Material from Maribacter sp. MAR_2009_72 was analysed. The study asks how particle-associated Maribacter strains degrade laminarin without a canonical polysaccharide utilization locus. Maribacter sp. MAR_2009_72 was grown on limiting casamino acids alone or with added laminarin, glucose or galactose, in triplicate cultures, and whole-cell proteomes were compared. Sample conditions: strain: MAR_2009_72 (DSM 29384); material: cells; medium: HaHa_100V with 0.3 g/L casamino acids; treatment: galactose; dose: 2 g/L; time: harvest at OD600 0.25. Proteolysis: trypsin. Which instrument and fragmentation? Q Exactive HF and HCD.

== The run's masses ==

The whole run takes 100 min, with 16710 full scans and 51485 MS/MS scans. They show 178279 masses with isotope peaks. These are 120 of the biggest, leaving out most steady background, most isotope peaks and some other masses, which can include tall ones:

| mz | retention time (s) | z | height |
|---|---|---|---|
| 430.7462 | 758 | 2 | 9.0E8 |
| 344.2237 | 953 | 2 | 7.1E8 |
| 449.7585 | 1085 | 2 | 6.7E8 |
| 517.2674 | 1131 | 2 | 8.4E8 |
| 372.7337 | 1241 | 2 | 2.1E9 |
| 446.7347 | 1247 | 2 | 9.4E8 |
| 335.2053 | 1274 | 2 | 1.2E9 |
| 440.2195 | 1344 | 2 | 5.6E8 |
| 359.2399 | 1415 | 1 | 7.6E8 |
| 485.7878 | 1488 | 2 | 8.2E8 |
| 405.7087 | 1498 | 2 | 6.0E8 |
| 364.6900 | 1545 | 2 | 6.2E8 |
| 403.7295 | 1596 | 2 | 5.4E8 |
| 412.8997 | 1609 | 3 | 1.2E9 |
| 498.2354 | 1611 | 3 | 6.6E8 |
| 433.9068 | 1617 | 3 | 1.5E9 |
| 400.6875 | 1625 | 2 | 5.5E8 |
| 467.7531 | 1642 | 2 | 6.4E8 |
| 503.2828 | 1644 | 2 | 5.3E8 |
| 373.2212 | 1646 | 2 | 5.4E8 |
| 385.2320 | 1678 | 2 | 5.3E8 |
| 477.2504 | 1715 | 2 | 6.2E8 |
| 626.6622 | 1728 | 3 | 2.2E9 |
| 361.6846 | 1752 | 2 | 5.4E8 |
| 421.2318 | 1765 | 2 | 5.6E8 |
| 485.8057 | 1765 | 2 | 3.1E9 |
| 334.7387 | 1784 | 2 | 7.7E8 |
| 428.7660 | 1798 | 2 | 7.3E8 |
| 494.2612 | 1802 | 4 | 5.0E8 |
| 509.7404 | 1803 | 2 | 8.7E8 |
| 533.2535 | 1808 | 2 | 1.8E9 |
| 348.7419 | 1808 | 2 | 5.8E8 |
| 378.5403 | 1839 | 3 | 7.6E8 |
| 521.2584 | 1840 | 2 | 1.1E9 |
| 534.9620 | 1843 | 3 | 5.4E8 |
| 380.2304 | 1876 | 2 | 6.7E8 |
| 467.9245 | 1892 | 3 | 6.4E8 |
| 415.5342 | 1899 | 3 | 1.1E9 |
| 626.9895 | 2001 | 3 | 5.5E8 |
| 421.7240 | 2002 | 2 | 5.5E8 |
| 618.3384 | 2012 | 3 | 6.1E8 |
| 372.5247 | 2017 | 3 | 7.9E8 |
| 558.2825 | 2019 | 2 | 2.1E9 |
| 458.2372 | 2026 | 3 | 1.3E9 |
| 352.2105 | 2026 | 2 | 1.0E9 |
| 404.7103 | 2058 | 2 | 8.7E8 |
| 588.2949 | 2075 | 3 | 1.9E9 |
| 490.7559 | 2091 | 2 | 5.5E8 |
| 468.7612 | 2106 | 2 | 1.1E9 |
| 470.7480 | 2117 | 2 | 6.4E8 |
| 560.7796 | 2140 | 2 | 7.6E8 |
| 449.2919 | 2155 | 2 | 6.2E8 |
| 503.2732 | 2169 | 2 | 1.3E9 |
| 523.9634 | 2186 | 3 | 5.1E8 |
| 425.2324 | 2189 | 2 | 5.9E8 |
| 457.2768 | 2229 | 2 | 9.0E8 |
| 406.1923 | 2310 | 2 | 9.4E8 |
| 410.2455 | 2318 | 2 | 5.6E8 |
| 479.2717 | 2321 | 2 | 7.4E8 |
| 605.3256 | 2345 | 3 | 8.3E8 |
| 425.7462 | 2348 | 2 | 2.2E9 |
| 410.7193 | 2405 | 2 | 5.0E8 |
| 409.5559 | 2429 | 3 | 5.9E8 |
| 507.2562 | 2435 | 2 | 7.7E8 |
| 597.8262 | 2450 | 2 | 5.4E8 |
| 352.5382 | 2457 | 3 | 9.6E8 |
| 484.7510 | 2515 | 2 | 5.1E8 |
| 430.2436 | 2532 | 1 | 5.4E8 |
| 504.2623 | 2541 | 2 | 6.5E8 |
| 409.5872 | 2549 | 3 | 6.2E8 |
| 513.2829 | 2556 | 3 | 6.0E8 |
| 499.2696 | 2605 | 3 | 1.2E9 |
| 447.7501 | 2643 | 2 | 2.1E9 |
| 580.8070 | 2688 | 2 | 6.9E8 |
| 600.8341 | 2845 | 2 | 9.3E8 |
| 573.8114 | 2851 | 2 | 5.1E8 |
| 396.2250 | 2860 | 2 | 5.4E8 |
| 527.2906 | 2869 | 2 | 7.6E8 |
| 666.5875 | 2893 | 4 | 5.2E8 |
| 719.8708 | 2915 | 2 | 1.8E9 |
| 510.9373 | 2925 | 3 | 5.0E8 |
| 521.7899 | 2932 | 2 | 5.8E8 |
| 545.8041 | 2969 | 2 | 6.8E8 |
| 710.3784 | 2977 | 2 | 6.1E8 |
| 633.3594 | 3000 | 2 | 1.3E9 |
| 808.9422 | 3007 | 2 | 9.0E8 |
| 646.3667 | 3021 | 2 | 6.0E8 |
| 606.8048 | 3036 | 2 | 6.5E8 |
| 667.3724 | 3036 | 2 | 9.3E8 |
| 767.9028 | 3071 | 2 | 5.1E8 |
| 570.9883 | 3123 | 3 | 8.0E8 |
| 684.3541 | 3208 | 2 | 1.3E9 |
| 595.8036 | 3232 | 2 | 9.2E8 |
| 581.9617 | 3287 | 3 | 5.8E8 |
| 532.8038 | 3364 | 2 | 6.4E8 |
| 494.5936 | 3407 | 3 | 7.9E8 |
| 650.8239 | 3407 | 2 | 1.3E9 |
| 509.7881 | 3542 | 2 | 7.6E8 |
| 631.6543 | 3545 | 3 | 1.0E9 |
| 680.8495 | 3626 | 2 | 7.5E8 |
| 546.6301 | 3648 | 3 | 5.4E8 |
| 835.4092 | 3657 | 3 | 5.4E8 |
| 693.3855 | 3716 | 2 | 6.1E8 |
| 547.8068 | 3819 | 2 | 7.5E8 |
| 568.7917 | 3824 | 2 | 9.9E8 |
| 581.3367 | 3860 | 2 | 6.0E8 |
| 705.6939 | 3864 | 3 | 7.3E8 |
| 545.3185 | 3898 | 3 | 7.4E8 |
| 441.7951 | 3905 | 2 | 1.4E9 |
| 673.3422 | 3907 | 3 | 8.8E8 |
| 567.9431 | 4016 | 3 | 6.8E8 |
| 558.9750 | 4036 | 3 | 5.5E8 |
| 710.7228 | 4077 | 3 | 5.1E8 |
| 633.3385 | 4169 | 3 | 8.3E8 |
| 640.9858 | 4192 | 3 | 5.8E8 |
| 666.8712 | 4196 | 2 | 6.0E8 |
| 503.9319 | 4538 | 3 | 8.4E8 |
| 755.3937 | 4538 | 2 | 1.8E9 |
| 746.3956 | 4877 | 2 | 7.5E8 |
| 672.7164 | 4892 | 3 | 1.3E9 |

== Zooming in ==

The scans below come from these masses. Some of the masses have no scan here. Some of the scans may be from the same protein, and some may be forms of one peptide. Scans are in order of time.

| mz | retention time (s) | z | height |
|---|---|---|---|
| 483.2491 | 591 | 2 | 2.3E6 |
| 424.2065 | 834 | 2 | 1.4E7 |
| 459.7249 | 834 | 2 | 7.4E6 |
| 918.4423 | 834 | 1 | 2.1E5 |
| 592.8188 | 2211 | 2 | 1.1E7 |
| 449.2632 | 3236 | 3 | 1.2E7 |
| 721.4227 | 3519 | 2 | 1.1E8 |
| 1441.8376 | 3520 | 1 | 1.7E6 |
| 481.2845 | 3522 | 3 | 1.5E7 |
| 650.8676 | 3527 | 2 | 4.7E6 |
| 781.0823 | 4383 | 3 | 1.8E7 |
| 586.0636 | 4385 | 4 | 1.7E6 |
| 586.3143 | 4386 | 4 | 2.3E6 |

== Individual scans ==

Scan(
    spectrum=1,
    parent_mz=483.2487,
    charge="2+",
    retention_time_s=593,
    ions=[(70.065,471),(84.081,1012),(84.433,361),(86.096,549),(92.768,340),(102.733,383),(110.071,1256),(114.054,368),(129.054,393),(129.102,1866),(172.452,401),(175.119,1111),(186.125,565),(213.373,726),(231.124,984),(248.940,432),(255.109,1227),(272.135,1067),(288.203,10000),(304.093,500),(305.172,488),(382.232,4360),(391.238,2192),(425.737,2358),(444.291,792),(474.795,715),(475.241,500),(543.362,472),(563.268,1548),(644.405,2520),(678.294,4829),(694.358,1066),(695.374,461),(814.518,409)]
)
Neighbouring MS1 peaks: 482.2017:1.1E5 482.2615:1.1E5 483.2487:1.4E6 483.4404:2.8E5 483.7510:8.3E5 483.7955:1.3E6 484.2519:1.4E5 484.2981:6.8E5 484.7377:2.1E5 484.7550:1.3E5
Peak assignments:
| m/z | ion |
|---|---|
| 175.12 | y1 +R |
| 288.20 | y2 +L |
| 694.36 | y6 |
| 425.74 | y7 2+ +R |
| 272.14 | b2 +DR |
| 563.27 | b5 +PGH |
| 678.29 | b6 +D |
| 255.11 | b2-NH3 |
| 70.07 | imm P |
| 86.10 | imm L/I |
| 110.07 | imm H |
Suggested sequence: DRPGHDLR
Match confidence: 98%
Protein: dTDP-glucose 4,6-dehydratase (SAMN05192545_3386, A0ABY0UX48, Maribacter dokdonensis)

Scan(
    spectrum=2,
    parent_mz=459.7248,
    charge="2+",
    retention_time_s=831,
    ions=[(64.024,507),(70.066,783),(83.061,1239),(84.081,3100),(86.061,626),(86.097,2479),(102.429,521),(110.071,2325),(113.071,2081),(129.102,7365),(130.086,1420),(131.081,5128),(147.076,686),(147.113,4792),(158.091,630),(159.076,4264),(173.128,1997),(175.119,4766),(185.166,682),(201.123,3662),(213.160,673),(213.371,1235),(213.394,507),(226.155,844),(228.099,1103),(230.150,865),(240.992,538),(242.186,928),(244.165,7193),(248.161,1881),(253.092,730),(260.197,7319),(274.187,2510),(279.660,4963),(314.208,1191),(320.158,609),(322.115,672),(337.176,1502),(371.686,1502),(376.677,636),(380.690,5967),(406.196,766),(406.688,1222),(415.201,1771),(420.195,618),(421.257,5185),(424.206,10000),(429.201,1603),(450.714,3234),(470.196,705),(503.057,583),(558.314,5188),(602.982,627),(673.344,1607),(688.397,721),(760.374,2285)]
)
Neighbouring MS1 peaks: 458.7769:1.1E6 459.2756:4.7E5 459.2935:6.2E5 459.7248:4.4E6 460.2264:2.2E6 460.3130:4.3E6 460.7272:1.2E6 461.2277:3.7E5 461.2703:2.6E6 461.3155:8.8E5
Peak assignments:
| m/z | ion |
|---|---|
| 175.12 | y1 +R |
| 274.19 | y2 +V |
| 421.26 | y3 +F |
| 558.31 | y4 +H |
| 279.66 | y4 2+ |
| 673.34 | y5 +D |
| 337.18 | y5 2+ |
| 760.37 | y6 +S |
| 380.69 | y6 2+ |
| 424.21 | y7 2+ +S |
| 159.08 | b2 +AS |
| 158.09 | y1-NH3 |
| 371.69 | y6-H2O 2+ |
| 415.20 | y7-H2O 2+ |
| 228.10 | b3-H2O |
| 131.08 | a2 |
| 450.71 | precursor-H2O 2+ |
| 253.09 | int DH |
| 110.07 | imm H |
Suggested sequence: ASSDHFVR
Match confidence: 99%
Protein: dTDP-glucose 4,6-dehydratase (SAMN05192545_3386, A0ABY0UX48, Maribacter dokdonensis)

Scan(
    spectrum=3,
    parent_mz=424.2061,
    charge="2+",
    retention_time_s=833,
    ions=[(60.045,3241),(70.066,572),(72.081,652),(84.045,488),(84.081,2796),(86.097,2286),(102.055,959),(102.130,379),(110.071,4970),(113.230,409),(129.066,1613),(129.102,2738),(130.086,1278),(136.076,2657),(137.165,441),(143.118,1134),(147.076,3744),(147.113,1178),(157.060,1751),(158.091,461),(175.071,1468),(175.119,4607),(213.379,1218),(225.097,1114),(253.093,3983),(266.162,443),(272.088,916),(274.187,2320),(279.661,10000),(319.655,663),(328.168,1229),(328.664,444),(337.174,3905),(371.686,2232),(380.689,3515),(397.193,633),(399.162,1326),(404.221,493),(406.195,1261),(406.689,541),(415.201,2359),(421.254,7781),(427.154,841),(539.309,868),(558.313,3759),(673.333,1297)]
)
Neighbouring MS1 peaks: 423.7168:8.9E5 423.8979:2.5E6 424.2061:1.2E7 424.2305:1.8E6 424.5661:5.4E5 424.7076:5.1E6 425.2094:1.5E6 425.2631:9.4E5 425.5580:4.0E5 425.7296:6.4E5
Compared with scan 2, the neutral mass is about 71.04 Da lighter. The two peak together, so the shorter may have broken off the longer in the ion source. Recurring here: that scan's y1, y2, y3, y4, y4 2+, y5, y5 2+ and y6 2+.
Peak assignments:
| m/z | ion |
|---|---|
| 175.12 | y1 +R |
| 274.19 | y2 +V |
| 421.25 | y3 +F |
| 558.31 | y4 +H |
| 279.66 | y4 2+ |
| 673.33 | y5 +D |
| 337.17 | y5 2+ |
| 380.69 | y6 2+ +S |
| 175.07 | b2 +SS |
| 427.15 | b4 +DH |
| 158.09 | y1-NH3 |
| 328.17 | y5-H2O 2+ |
| 328.66 | y5-NH3 2+ |
| 371.69 | y6-H2O 2+ |
| 157.06 | b2-H2O |
| 272.09 | b3-H2O |
| 60.05 | a1 |
| 147.08 | a2 |
| 399.16 | a4 |
| 415.20 | precursor-H2O 2+ |
| 225.10 | int DH-CO |
| 253.09 | int DH |
| 72.08 | imm V |
| 110.07 | imm H |
Suggested sequence: SSDHFVR
Match confidence: 99%
Protein: dTDP-glucose 4,6-dehydratase (SAMN05192545_3386, A0ABY0UX48, Maribacter dokdonensis)

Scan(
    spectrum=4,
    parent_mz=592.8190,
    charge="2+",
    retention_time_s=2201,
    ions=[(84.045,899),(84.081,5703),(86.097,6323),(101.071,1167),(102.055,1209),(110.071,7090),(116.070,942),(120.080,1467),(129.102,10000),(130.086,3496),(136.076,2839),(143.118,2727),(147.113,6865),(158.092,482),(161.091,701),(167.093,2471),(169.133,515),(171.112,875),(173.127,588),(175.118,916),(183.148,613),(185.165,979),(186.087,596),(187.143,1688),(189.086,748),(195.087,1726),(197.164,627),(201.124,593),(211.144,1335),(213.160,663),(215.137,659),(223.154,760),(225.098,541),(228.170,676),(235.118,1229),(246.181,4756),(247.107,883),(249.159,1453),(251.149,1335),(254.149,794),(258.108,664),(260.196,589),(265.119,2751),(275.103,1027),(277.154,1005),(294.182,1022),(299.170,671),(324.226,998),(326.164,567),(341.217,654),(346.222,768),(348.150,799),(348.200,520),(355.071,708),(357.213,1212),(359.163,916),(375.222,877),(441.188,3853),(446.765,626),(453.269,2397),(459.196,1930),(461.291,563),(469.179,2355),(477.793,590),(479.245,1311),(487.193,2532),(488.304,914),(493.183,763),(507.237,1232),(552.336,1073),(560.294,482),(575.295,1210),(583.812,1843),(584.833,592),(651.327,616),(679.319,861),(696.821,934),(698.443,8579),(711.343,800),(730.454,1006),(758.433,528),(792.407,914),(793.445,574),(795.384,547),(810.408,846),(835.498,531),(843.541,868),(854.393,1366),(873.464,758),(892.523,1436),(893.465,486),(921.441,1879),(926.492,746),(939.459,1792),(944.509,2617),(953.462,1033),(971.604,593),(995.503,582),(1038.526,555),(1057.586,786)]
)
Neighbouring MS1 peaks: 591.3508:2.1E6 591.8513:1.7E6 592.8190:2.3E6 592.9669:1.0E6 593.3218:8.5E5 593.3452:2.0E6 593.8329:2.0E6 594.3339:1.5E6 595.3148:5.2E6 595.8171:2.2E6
Peak assignments:
| m/z | ion |
|---|---|
| 147.11 | y1 +K |
| 246.18 | y2 +V |
| 375.22 | y3 +E |
| 488.30 | y4 +I |
| 698.44 | y6 +PI |
| 835.50 | y7 +H |
| 892.52 | y8 +G |
| 446.77 | y8 2+ |
| 487.19 | b4 |
| 810.41 | b7 +PII |
| 939.46 | b8 +E |
| 1038.53 | b9 +V |
| 129.10 | y1-H2O |
| 130.09 | y1-NH3 |
| 228.17 | y2-H2O |
| 357.21 | y3-H2O |
| 275.10 | b2-H2O |
| 469.18 | b4-H2O |
| 679.32 | b6-H2O |
| 792.41 | b7-H2O |
| 921.44 | b8-H2O |
| 102.06 | a1 |
| 265.12 | a2 |
| 459.20 | a4 |
| 583.81 | precursor-H2O 2+ |
| 167.09 | int GH-CO |
| 183.15 | int PI-CO |
| 195.09 | int GH |
| 211.14 | int PI |
| 235.12 | int HP |
| 324.23 | int PII |
| 348.20 | int HPI |
| 453.27 | int PIIE |
| 552.34 | int PIIEV |
| 84.05 | imm E-H2O |
| 84.08 | imm K-NH3 |
| 86.10 | imm L/I |
| 110.07 | imm H |
| 136.08 | imm Y |
Suggested sequence: EYGHPIIEVK
Match confidence: 99%

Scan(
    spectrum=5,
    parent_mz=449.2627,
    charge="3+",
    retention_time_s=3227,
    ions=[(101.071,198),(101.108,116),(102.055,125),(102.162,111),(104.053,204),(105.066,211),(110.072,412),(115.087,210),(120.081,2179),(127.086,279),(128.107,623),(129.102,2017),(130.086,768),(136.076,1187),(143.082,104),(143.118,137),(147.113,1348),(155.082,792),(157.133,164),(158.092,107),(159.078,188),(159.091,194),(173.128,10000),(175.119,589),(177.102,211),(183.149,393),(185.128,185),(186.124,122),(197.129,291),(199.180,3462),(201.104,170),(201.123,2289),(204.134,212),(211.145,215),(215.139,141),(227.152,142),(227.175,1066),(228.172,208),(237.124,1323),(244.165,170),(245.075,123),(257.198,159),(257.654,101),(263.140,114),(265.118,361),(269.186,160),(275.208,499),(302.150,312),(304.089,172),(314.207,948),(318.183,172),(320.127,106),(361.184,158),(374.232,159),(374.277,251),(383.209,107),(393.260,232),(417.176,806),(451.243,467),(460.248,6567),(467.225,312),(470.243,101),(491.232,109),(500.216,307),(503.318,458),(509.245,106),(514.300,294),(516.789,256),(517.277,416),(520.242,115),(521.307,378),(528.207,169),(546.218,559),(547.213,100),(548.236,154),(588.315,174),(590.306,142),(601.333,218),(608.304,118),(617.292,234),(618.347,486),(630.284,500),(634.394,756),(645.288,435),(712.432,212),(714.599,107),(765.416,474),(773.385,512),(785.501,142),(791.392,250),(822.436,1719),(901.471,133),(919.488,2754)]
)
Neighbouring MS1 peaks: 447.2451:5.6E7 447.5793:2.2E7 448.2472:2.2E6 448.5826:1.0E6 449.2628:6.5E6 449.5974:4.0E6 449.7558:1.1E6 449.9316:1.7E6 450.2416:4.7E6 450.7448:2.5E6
Peak assignments:
| m/z | ion |
|---|---|
| 147.11 | y1 +K |
| 275.21 | y2 +K |
| 374.28 | y3 +V |
| 503.32 | y4 +E |
| 618.35 | y5 +D |
| 765.42 | y6 +F |
| 383.21 | y6 2+ |
| 822.44 | y7 +G |
| 919.49 | y8 +P |
| 460.25 | y8 2+ |
| 516.79 | y9 2+ +I |
| 201.12 | b2 +SI |
| 314.21 | b3 +L |
| 129.10 | y1-H2O |
| 130.09 | y1-NH3 |
| 257.20 | y2-H2O |
| 901.47 | y8-H2O |
| 451.24 | y8-H2O 2+ |
| 173.13 | a2 |
| 127.09 | int PG-CO |
| 155.08 | int PG |
| 183.15 | int IP-CO |
| 199.18 | int IL-CO |
| 211.15 | int IP |
| 227.18 | int IL |
| 228.17 | int VK |
| 245.08 | int DE |
| 302.15 | int PGF |
| 320.13 | int GFD |
| 417.18 | int PGFD |
| 546.22 | int PGFDE |
| 645.29 | int PGFDEV |
| 101.11 | imm K |
| 102.06 | imm E |
| 120.08 | imm F |
Suggested sequence: SILIPGFDEVKK
Match confidence: 99%
Protein: Homoserine kinase (thrB, A0ABY0U4E6, Maribacter dokdonensis)

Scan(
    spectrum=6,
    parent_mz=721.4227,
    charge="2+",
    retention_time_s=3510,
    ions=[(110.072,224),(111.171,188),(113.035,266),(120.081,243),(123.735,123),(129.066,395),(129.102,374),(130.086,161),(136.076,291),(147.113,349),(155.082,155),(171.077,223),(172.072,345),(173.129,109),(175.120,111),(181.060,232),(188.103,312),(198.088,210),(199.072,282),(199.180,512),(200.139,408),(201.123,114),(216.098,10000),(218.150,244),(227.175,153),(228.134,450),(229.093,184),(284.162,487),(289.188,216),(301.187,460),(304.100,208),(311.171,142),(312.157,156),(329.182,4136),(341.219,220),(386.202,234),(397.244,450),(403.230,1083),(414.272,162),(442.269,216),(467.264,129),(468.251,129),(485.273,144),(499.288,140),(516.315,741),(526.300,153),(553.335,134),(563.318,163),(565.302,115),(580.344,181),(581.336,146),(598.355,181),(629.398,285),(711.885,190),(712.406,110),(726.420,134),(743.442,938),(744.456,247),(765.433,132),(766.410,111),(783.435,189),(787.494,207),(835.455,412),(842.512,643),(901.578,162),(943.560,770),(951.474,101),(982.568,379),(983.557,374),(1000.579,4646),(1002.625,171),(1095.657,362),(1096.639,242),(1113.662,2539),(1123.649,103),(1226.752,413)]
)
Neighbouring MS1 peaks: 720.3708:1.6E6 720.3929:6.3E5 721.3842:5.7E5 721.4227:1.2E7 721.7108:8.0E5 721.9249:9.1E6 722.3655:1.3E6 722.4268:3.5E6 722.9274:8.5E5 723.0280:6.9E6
Peak assignments:
| m/z | ion |
|---|---|
| 147.11 | y1 +K |
| 218.15 | y2 +A |
| 289.19 | y3 +A |
| 403.23 | y4 +N |
| 516.32 | y5 +L |
| 629.40 | y6 +L |
| 743.44 | y7 +N |
| 842.51 | y8 +V |
| 943.56 | y9 +T |
| 1000.58 | y10 +G |
| 1113.66 | y11 +I |
| 1226.75 | y12 +I |
| 216.10 | b2 +TN |
| 329.18 | b3 +I |
| 442.27 | b4 +I |
| 499.29 | b5 +G |
| 129.10 | y1-H2O |
| 130.09 | y1-NH3 |
| 200.14 | y2-H2O |
| 201.12 | y2-NH3 |
| 386.20 | y4-NH3 |
| 726.42 | y7-NH3 |
| 982.57 | y10-H2O |
| 983.56 | y10-NH3 |
| 1095.66 | y11-H2O |
| 1096.64 | y11-NH3 |
| 198.09 | b2-H2O |
| 199.07 | b2-NH3 |
| 311.17 | b3-H2O |
| 312.16 | b3-NH3 |
| 188.10 | a2 |
| 301.19 | a3 |
| 414.27 | a4 |
| 199.18 | int II-CO |
| 227.18 | int II |
| 228.13 | int NI |
| 341.22 | int NII |
Suggested sequence: TNIIGTVNLLNAAK
Match confidence: 99%
Protein: dTDP-glucose 4,6-dehydratase (SAMN05192545_3386, A0ABY0UX48, Maribacter dokdonensis)

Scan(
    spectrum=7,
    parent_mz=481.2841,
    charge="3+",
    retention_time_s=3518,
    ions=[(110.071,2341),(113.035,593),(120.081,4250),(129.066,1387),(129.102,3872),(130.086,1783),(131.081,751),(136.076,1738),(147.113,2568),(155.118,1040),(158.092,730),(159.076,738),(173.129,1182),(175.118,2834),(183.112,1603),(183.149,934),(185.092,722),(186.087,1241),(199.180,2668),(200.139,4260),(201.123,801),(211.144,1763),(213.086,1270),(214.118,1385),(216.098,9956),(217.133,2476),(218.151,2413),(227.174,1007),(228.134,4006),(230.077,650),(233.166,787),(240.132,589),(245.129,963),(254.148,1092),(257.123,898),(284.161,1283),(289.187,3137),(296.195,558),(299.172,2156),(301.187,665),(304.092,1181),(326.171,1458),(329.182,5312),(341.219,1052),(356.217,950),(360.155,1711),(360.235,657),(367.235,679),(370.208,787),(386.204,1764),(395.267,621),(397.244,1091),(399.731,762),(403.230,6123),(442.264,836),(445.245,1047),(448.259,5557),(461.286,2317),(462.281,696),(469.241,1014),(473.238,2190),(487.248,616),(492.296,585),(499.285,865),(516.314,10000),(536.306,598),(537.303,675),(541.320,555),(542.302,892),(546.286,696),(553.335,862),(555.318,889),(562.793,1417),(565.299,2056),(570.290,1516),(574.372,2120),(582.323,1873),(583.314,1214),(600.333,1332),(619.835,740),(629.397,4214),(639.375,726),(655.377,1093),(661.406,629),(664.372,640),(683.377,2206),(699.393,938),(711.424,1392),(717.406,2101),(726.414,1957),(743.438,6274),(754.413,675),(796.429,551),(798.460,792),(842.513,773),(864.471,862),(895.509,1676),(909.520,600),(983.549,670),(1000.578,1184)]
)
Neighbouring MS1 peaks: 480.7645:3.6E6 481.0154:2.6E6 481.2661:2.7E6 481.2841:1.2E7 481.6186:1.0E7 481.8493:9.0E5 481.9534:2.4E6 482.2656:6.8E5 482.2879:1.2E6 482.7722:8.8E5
The same neutral mass as scan 6, in a different charge state and at about the same time. Recurring here: that scan's y2, y3, y4, y5, y6, y7, y8 and y10.
Peak assignments:
| m/z | ion |
|---|---|
| 147.11 | y1 +K |
| 218.15 | y2 +A |
| 289.19 | y3 +A |
| 403.23 | y4 +N |
| 516.31 | y5 +L |
| 629.40 | y6 +L |
| 743.44 | y7 +N |
| 842.51 | y8 +V |
| 1000.58 | y10 +GT |
| 216.10 | b2 +TN |
| 329.18 | b3 +I |
| 442.26 | b4 +I |
| 499.29 | b5 +G |
| 600.33 | b6 +T |
| 129.10 | y1-H2O |
| 130.09 | y1-NH3 |
| 200.14 | y2-H2O |
| 201.12 | y2-NH3 |
| 386.20 | y4-NH3 |
| 726.41 | y7-NH3 |
| 983.55 | y10-NH3 |
| 582.32 | b6-H2O |
| 583.31 | b6-NH3 |
| 301.19 | a3 |
| 257.12 | int NAA |
| 299.17 | int LNA |
| 341.22 | int NII |
| 370.21 | int LNAA |
Suggested sequence: TNIIGTVNLLNAAK
Match confidence: 99%
Protein: dTDP-glucose 4,6-dehydratase (SAMN05192545_3386, A0ABY0UX48, Maribacter dokdonensis)
Likely also present: FPDLPLINDPSHITGKR [z=4] - y1 175.12, b2 245.13, b3 360.16, y3 360.24, y4 461.29, b4 473.24, b5 570.29, b6 683.38, y6 711.42, y7 798.46, y8 895.51

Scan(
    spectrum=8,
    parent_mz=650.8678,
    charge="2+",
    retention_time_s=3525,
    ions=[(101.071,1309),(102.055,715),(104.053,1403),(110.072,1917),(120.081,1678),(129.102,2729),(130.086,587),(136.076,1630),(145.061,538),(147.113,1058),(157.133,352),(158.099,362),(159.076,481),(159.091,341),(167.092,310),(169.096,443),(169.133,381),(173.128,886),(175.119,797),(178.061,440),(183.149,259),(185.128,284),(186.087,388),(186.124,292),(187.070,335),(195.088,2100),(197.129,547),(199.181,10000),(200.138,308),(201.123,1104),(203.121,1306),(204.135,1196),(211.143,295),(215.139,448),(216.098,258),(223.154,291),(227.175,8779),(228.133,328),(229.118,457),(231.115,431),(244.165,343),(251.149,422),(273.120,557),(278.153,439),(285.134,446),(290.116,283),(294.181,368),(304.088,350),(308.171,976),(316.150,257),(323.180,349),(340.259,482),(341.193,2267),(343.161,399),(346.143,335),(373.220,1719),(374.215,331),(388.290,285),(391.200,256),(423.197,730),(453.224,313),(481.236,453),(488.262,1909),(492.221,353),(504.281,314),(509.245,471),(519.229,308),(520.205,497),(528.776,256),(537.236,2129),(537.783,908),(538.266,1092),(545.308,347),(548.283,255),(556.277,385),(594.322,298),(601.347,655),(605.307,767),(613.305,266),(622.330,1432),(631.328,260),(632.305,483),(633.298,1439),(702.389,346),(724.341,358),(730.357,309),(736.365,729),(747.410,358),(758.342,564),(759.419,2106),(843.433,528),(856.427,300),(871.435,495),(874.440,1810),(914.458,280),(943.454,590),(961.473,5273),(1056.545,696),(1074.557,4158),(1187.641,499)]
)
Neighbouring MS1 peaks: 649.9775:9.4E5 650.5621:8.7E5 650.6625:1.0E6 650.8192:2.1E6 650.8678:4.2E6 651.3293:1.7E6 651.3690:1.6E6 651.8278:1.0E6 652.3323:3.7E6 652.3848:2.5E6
Peak assignments:
| m/z | ion |
|---|---|
| 147.11 | y1 +K |
| 204.14 | y2 +G |
| 341.19 | y3 +H |
| 488.26 | y4 +F |
| 601.35 | y5 +I |
| 702.39 | y6 +T |
| 759.42 | y7 +G |
| 874.44 | y8 +D |
| 961.47 | y9 +S |
| 481.24 | y9 2+ |
| 1074.56 | y10 +L |
| 537.78 | y10 2+ |
| 1187.64 | y11 +L |
| 594.32 | y11 2+ |
| 227.18 | b2 +IL |
| 340.26 | b3 +L |
| 129.10 | y1-H2O |
| 130.09 | y1-NH3 |
| 186.12 | y2-H2O |
| 323.18 | y3-H2O |
| 856.43 | y8-H2O |
| 943.45 | y9-H2O |
| 1056.55 | y10-H2O |
| 528.78 | y10-H2O 2+ |
| 199.18 | a2 |
| 159.08 | int GT |
| 167.09 | int HG-CO |
| 173.13 | int LS-CO |
| 195.09 | int HG |
| 197.13 | int TI-H2O |
| 201.12 | int LS |
| 215.14 | int TI |
| 285.13 | int FH |
| 316.15 | int LSD |
| 110.07 | imm H |
| 120.08 | imm F |
Suggested sequence: ILLSDGTIFHGK
Match confidence: 99%

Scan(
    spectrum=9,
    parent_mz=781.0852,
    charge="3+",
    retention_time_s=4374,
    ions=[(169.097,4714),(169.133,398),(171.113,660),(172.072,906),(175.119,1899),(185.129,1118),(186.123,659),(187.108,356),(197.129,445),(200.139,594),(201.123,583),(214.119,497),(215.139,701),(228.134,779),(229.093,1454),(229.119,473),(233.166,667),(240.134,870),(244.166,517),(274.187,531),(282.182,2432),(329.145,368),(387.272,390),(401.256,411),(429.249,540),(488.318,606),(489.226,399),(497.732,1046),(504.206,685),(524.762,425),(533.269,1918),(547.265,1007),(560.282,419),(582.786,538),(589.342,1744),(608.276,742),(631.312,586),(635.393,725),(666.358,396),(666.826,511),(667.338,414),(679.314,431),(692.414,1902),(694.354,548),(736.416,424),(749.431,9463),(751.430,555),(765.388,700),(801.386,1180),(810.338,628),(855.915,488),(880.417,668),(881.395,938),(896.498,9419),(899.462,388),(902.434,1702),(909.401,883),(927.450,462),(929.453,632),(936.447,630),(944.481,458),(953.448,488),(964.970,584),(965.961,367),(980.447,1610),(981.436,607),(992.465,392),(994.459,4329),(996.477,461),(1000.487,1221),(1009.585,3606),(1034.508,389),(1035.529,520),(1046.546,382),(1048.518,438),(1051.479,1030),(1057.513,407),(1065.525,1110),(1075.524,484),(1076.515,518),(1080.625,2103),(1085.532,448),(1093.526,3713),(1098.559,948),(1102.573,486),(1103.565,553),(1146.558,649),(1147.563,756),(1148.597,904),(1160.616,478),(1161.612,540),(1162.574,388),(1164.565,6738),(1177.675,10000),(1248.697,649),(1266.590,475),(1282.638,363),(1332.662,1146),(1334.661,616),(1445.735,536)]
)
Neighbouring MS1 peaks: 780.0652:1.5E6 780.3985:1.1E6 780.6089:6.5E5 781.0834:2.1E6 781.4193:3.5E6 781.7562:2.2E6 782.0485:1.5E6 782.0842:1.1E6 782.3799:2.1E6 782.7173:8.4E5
Peak assignments:
| m/z | ion |
|---|---|
| 175.12 | y1 +R |
| 274.19 | y2 +V |
| 387.27 | y3 +L |
| 488.32 | y4 +T |
| 635.39 | y5 +F |
| 692.41 | y6 +G |
| 749.43 | y7 +G |
| 896.50 | y8 +F |
| 1009.59 | y9 +L |
| 1080.63 | y10 +A |
| 1177.68 | y11 +P |
| 589.34 | y11 2+ |
| 1248.70 | y12 +A |
| 1035.53 | y20 2+ |
| 185.13 | b2 +LA |
| 694.35 | b7 |
| 765.39 | b8 +A |
| 880.42 | b9 +D |
| 994.46 | b10 +N |
| 497.73 | b10 2+ |
| 1093.53 | b11 +V |
| 547.27 | b11 2+ |
| 1164.57 | b12 +A |
| 582.79 | b12 2+ |
| 631.31 | b13 2+ +P |
| 1332.66 | b14 +A |
| 666.83 | b14 2+ |
| 1445.74 | b15 +L |
| 927.45 | b19 2+ |
| 489.23 | b10-NH3 2+ |
| 1075.52 | b11-H2O |
| 1076.52 | b11-NH3 |
| 1146.56 | b12-H2O |
| 244.17 | a3 |
| 666.36 | a7 |
| 1065.53 | a11 |
| 169.10 | int AP |
| 171.11 | int VA |
| 197.13 | int TL-H2O |
| 215.14 | int TL |
| 240.13 | int APA |
| 282.18 | int PAL |
| 429.25 | int PALF |
| 1147.56 | b12-H2O 13C |
Suggested sequence: LASDVAHADNVAPALFGGFTLVR
Match confidence: 99%
Protein: Homoserine kinase (thrB, A0ABY0U4E6, Maribacter dokdonensis)
Likely also present: NVDLMGLPYENPVTGGSVYYR [z=3] - b2 214.12, b3 329.15, y7 801.39, y8 902.43, y10 1098.56

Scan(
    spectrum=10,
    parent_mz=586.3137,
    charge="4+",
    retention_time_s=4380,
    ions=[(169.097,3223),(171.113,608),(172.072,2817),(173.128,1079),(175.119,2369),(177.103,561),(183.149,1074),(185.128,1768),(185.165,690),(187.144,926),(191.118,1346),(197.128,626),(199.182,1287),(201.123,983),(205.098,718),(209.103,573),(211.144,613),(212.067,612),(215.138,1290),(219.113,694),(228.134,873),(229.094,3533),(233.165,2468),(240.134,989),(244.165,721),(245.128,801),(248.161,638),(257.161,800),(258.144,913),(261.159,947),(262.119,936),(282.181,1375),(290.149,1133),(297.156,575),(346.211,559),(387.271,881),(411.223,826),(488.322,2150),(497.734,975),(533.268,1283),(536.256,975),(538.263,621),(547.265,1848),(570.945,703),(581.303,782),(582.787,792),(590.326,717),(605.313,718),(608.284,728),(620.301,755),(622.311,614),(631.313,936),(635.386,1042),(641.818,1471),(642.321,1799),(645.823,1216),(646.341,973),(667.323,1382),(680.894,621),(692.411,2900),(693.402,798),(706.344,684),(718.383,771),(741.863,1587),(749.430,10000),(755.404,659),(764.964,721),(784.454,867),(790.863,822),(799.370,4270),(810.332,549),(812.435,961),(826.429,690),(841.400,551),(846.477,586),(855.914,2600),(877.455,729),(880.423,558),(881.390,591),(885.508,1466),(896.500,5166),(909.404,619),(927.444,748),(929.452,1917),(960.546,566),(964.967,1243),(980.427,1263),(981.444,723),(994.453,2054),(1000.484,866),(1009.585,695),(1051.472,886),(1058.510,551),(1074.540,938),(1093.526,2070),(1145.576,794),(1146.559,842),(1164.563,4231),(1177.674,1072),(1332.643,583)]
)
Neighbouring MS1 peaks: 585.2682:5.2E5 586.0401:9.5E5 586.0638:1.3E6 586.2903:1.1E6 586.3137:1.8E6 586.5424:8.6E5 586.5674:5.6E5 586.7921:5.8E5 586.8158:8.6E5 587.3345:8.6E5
Peak assignments:
| m/z | ion |
|---|---|
| 175.12 | y1 +R |
| 387.27 | y3 +LV |
| 488.32 | y4 +T |
| 635.39 | y5 +F |
| 692.41 | y6 +G |
| 749.43 | y7 +G |
| 896.50 | y8 +F |
| 1009.59 | y9 +L |
| 1177.67 | y11 +PA |
| 185.13 | b2 +LA |
| 880.42 | b9 |
| 994.45 | b10 +N |
| 497.73 | b10 2+ |
| 1093.53 | b11 +V |
| 547.27 | b11 2+ |
| 1164.56 | b12 +A |
| 582.79 | b12 2+ |
| 631.31 | b13 2+ +P |
| 1332.64 | b14 +A |
| 257.16 | y2-NH3 |
| 538.26 | b11-H2O 2+ |
| 1146.56 | b12-H2O |
| 622.31 | b13-H2O 2+ |
| 244.17 | a3 |
| 240.13 | int APA |
| 262.12 | int FGG |
| 282.18 | int PAL |
Suggested sequence: LASDVAHADNVAPALFGGFTLVR at M+1
Match confidence: 99%
Protein: Homoserine kinase (thrB, A0ABY0U4E6, Maribacter dokdonensis)

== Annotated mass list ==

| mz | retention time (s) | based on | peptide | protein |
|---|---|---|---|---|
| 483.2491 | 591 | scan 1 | DRPGHDLR | dTDP-glucose 4,6-dehydratase (A0ABY0UX48) |
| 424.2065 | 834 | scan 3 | SSDHFVR | dTDP-glucose 4,6-dehydratase (A0ABY0UX48) |
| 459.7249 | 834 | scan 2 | ASSDHFVR | dTDP-glucose 4,6-dehydratase (A0ABY0UX48) |
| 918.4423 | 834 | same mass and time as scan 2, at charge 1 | ASSDHFVR | dTDP-glucose 4,6-dehydratase (A0ABY0UX48) |
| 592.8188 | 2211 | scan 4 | EYGHPIIEVK | - |
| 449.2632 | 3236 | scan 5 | SILIPGFDEVKK | thrB |
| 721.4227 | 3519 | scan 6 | TNIIGTVNLLNAAK | dTDP-glucose 4,6-dehydratase (A0ABY0UX48) |
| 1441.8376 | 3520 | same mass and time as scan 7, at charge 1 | TNIIGTVNLLNAAK | dTDP-glucose 4,6-dehydratase (A0ABY0UX48) |
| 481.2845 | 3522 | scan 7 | TNIIGTVNLLNAAK | dTDP-glucose 4,6-dehydratase (A0ABY0UX48) |
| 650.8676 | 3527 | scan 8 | ILLSDGTIFHGK | - |
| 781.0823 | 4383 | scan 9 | LASDVAHADNVAPALFGGFTLVR | thrB |
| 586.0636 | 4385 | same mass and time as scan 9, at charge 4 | LASDVAHADNVAPALFGGFTLVR | thrB |
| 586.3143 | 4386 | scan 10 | LASDVAHADNVAPALFGGFTLVR at M+1 | thrB |

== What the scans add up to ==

- Scans 1, 2, 3, 6 and 7: 4 peptides of dTDP-glucose 4,6-dehydratase (SAMN05192545_3386, A0ABY0UX48, Maribacter dokdonensis). These scans cover residues 100-113, 160-167 and 285-292 of its 347 residues.
- Scans 5, 9 and 10: 2 peptides of Homoserine kinase (thrB, A0ABY0U4E6, Maribacter dokdonensis). These scans cover residues 132-154 and 235-246 of its 308 residues.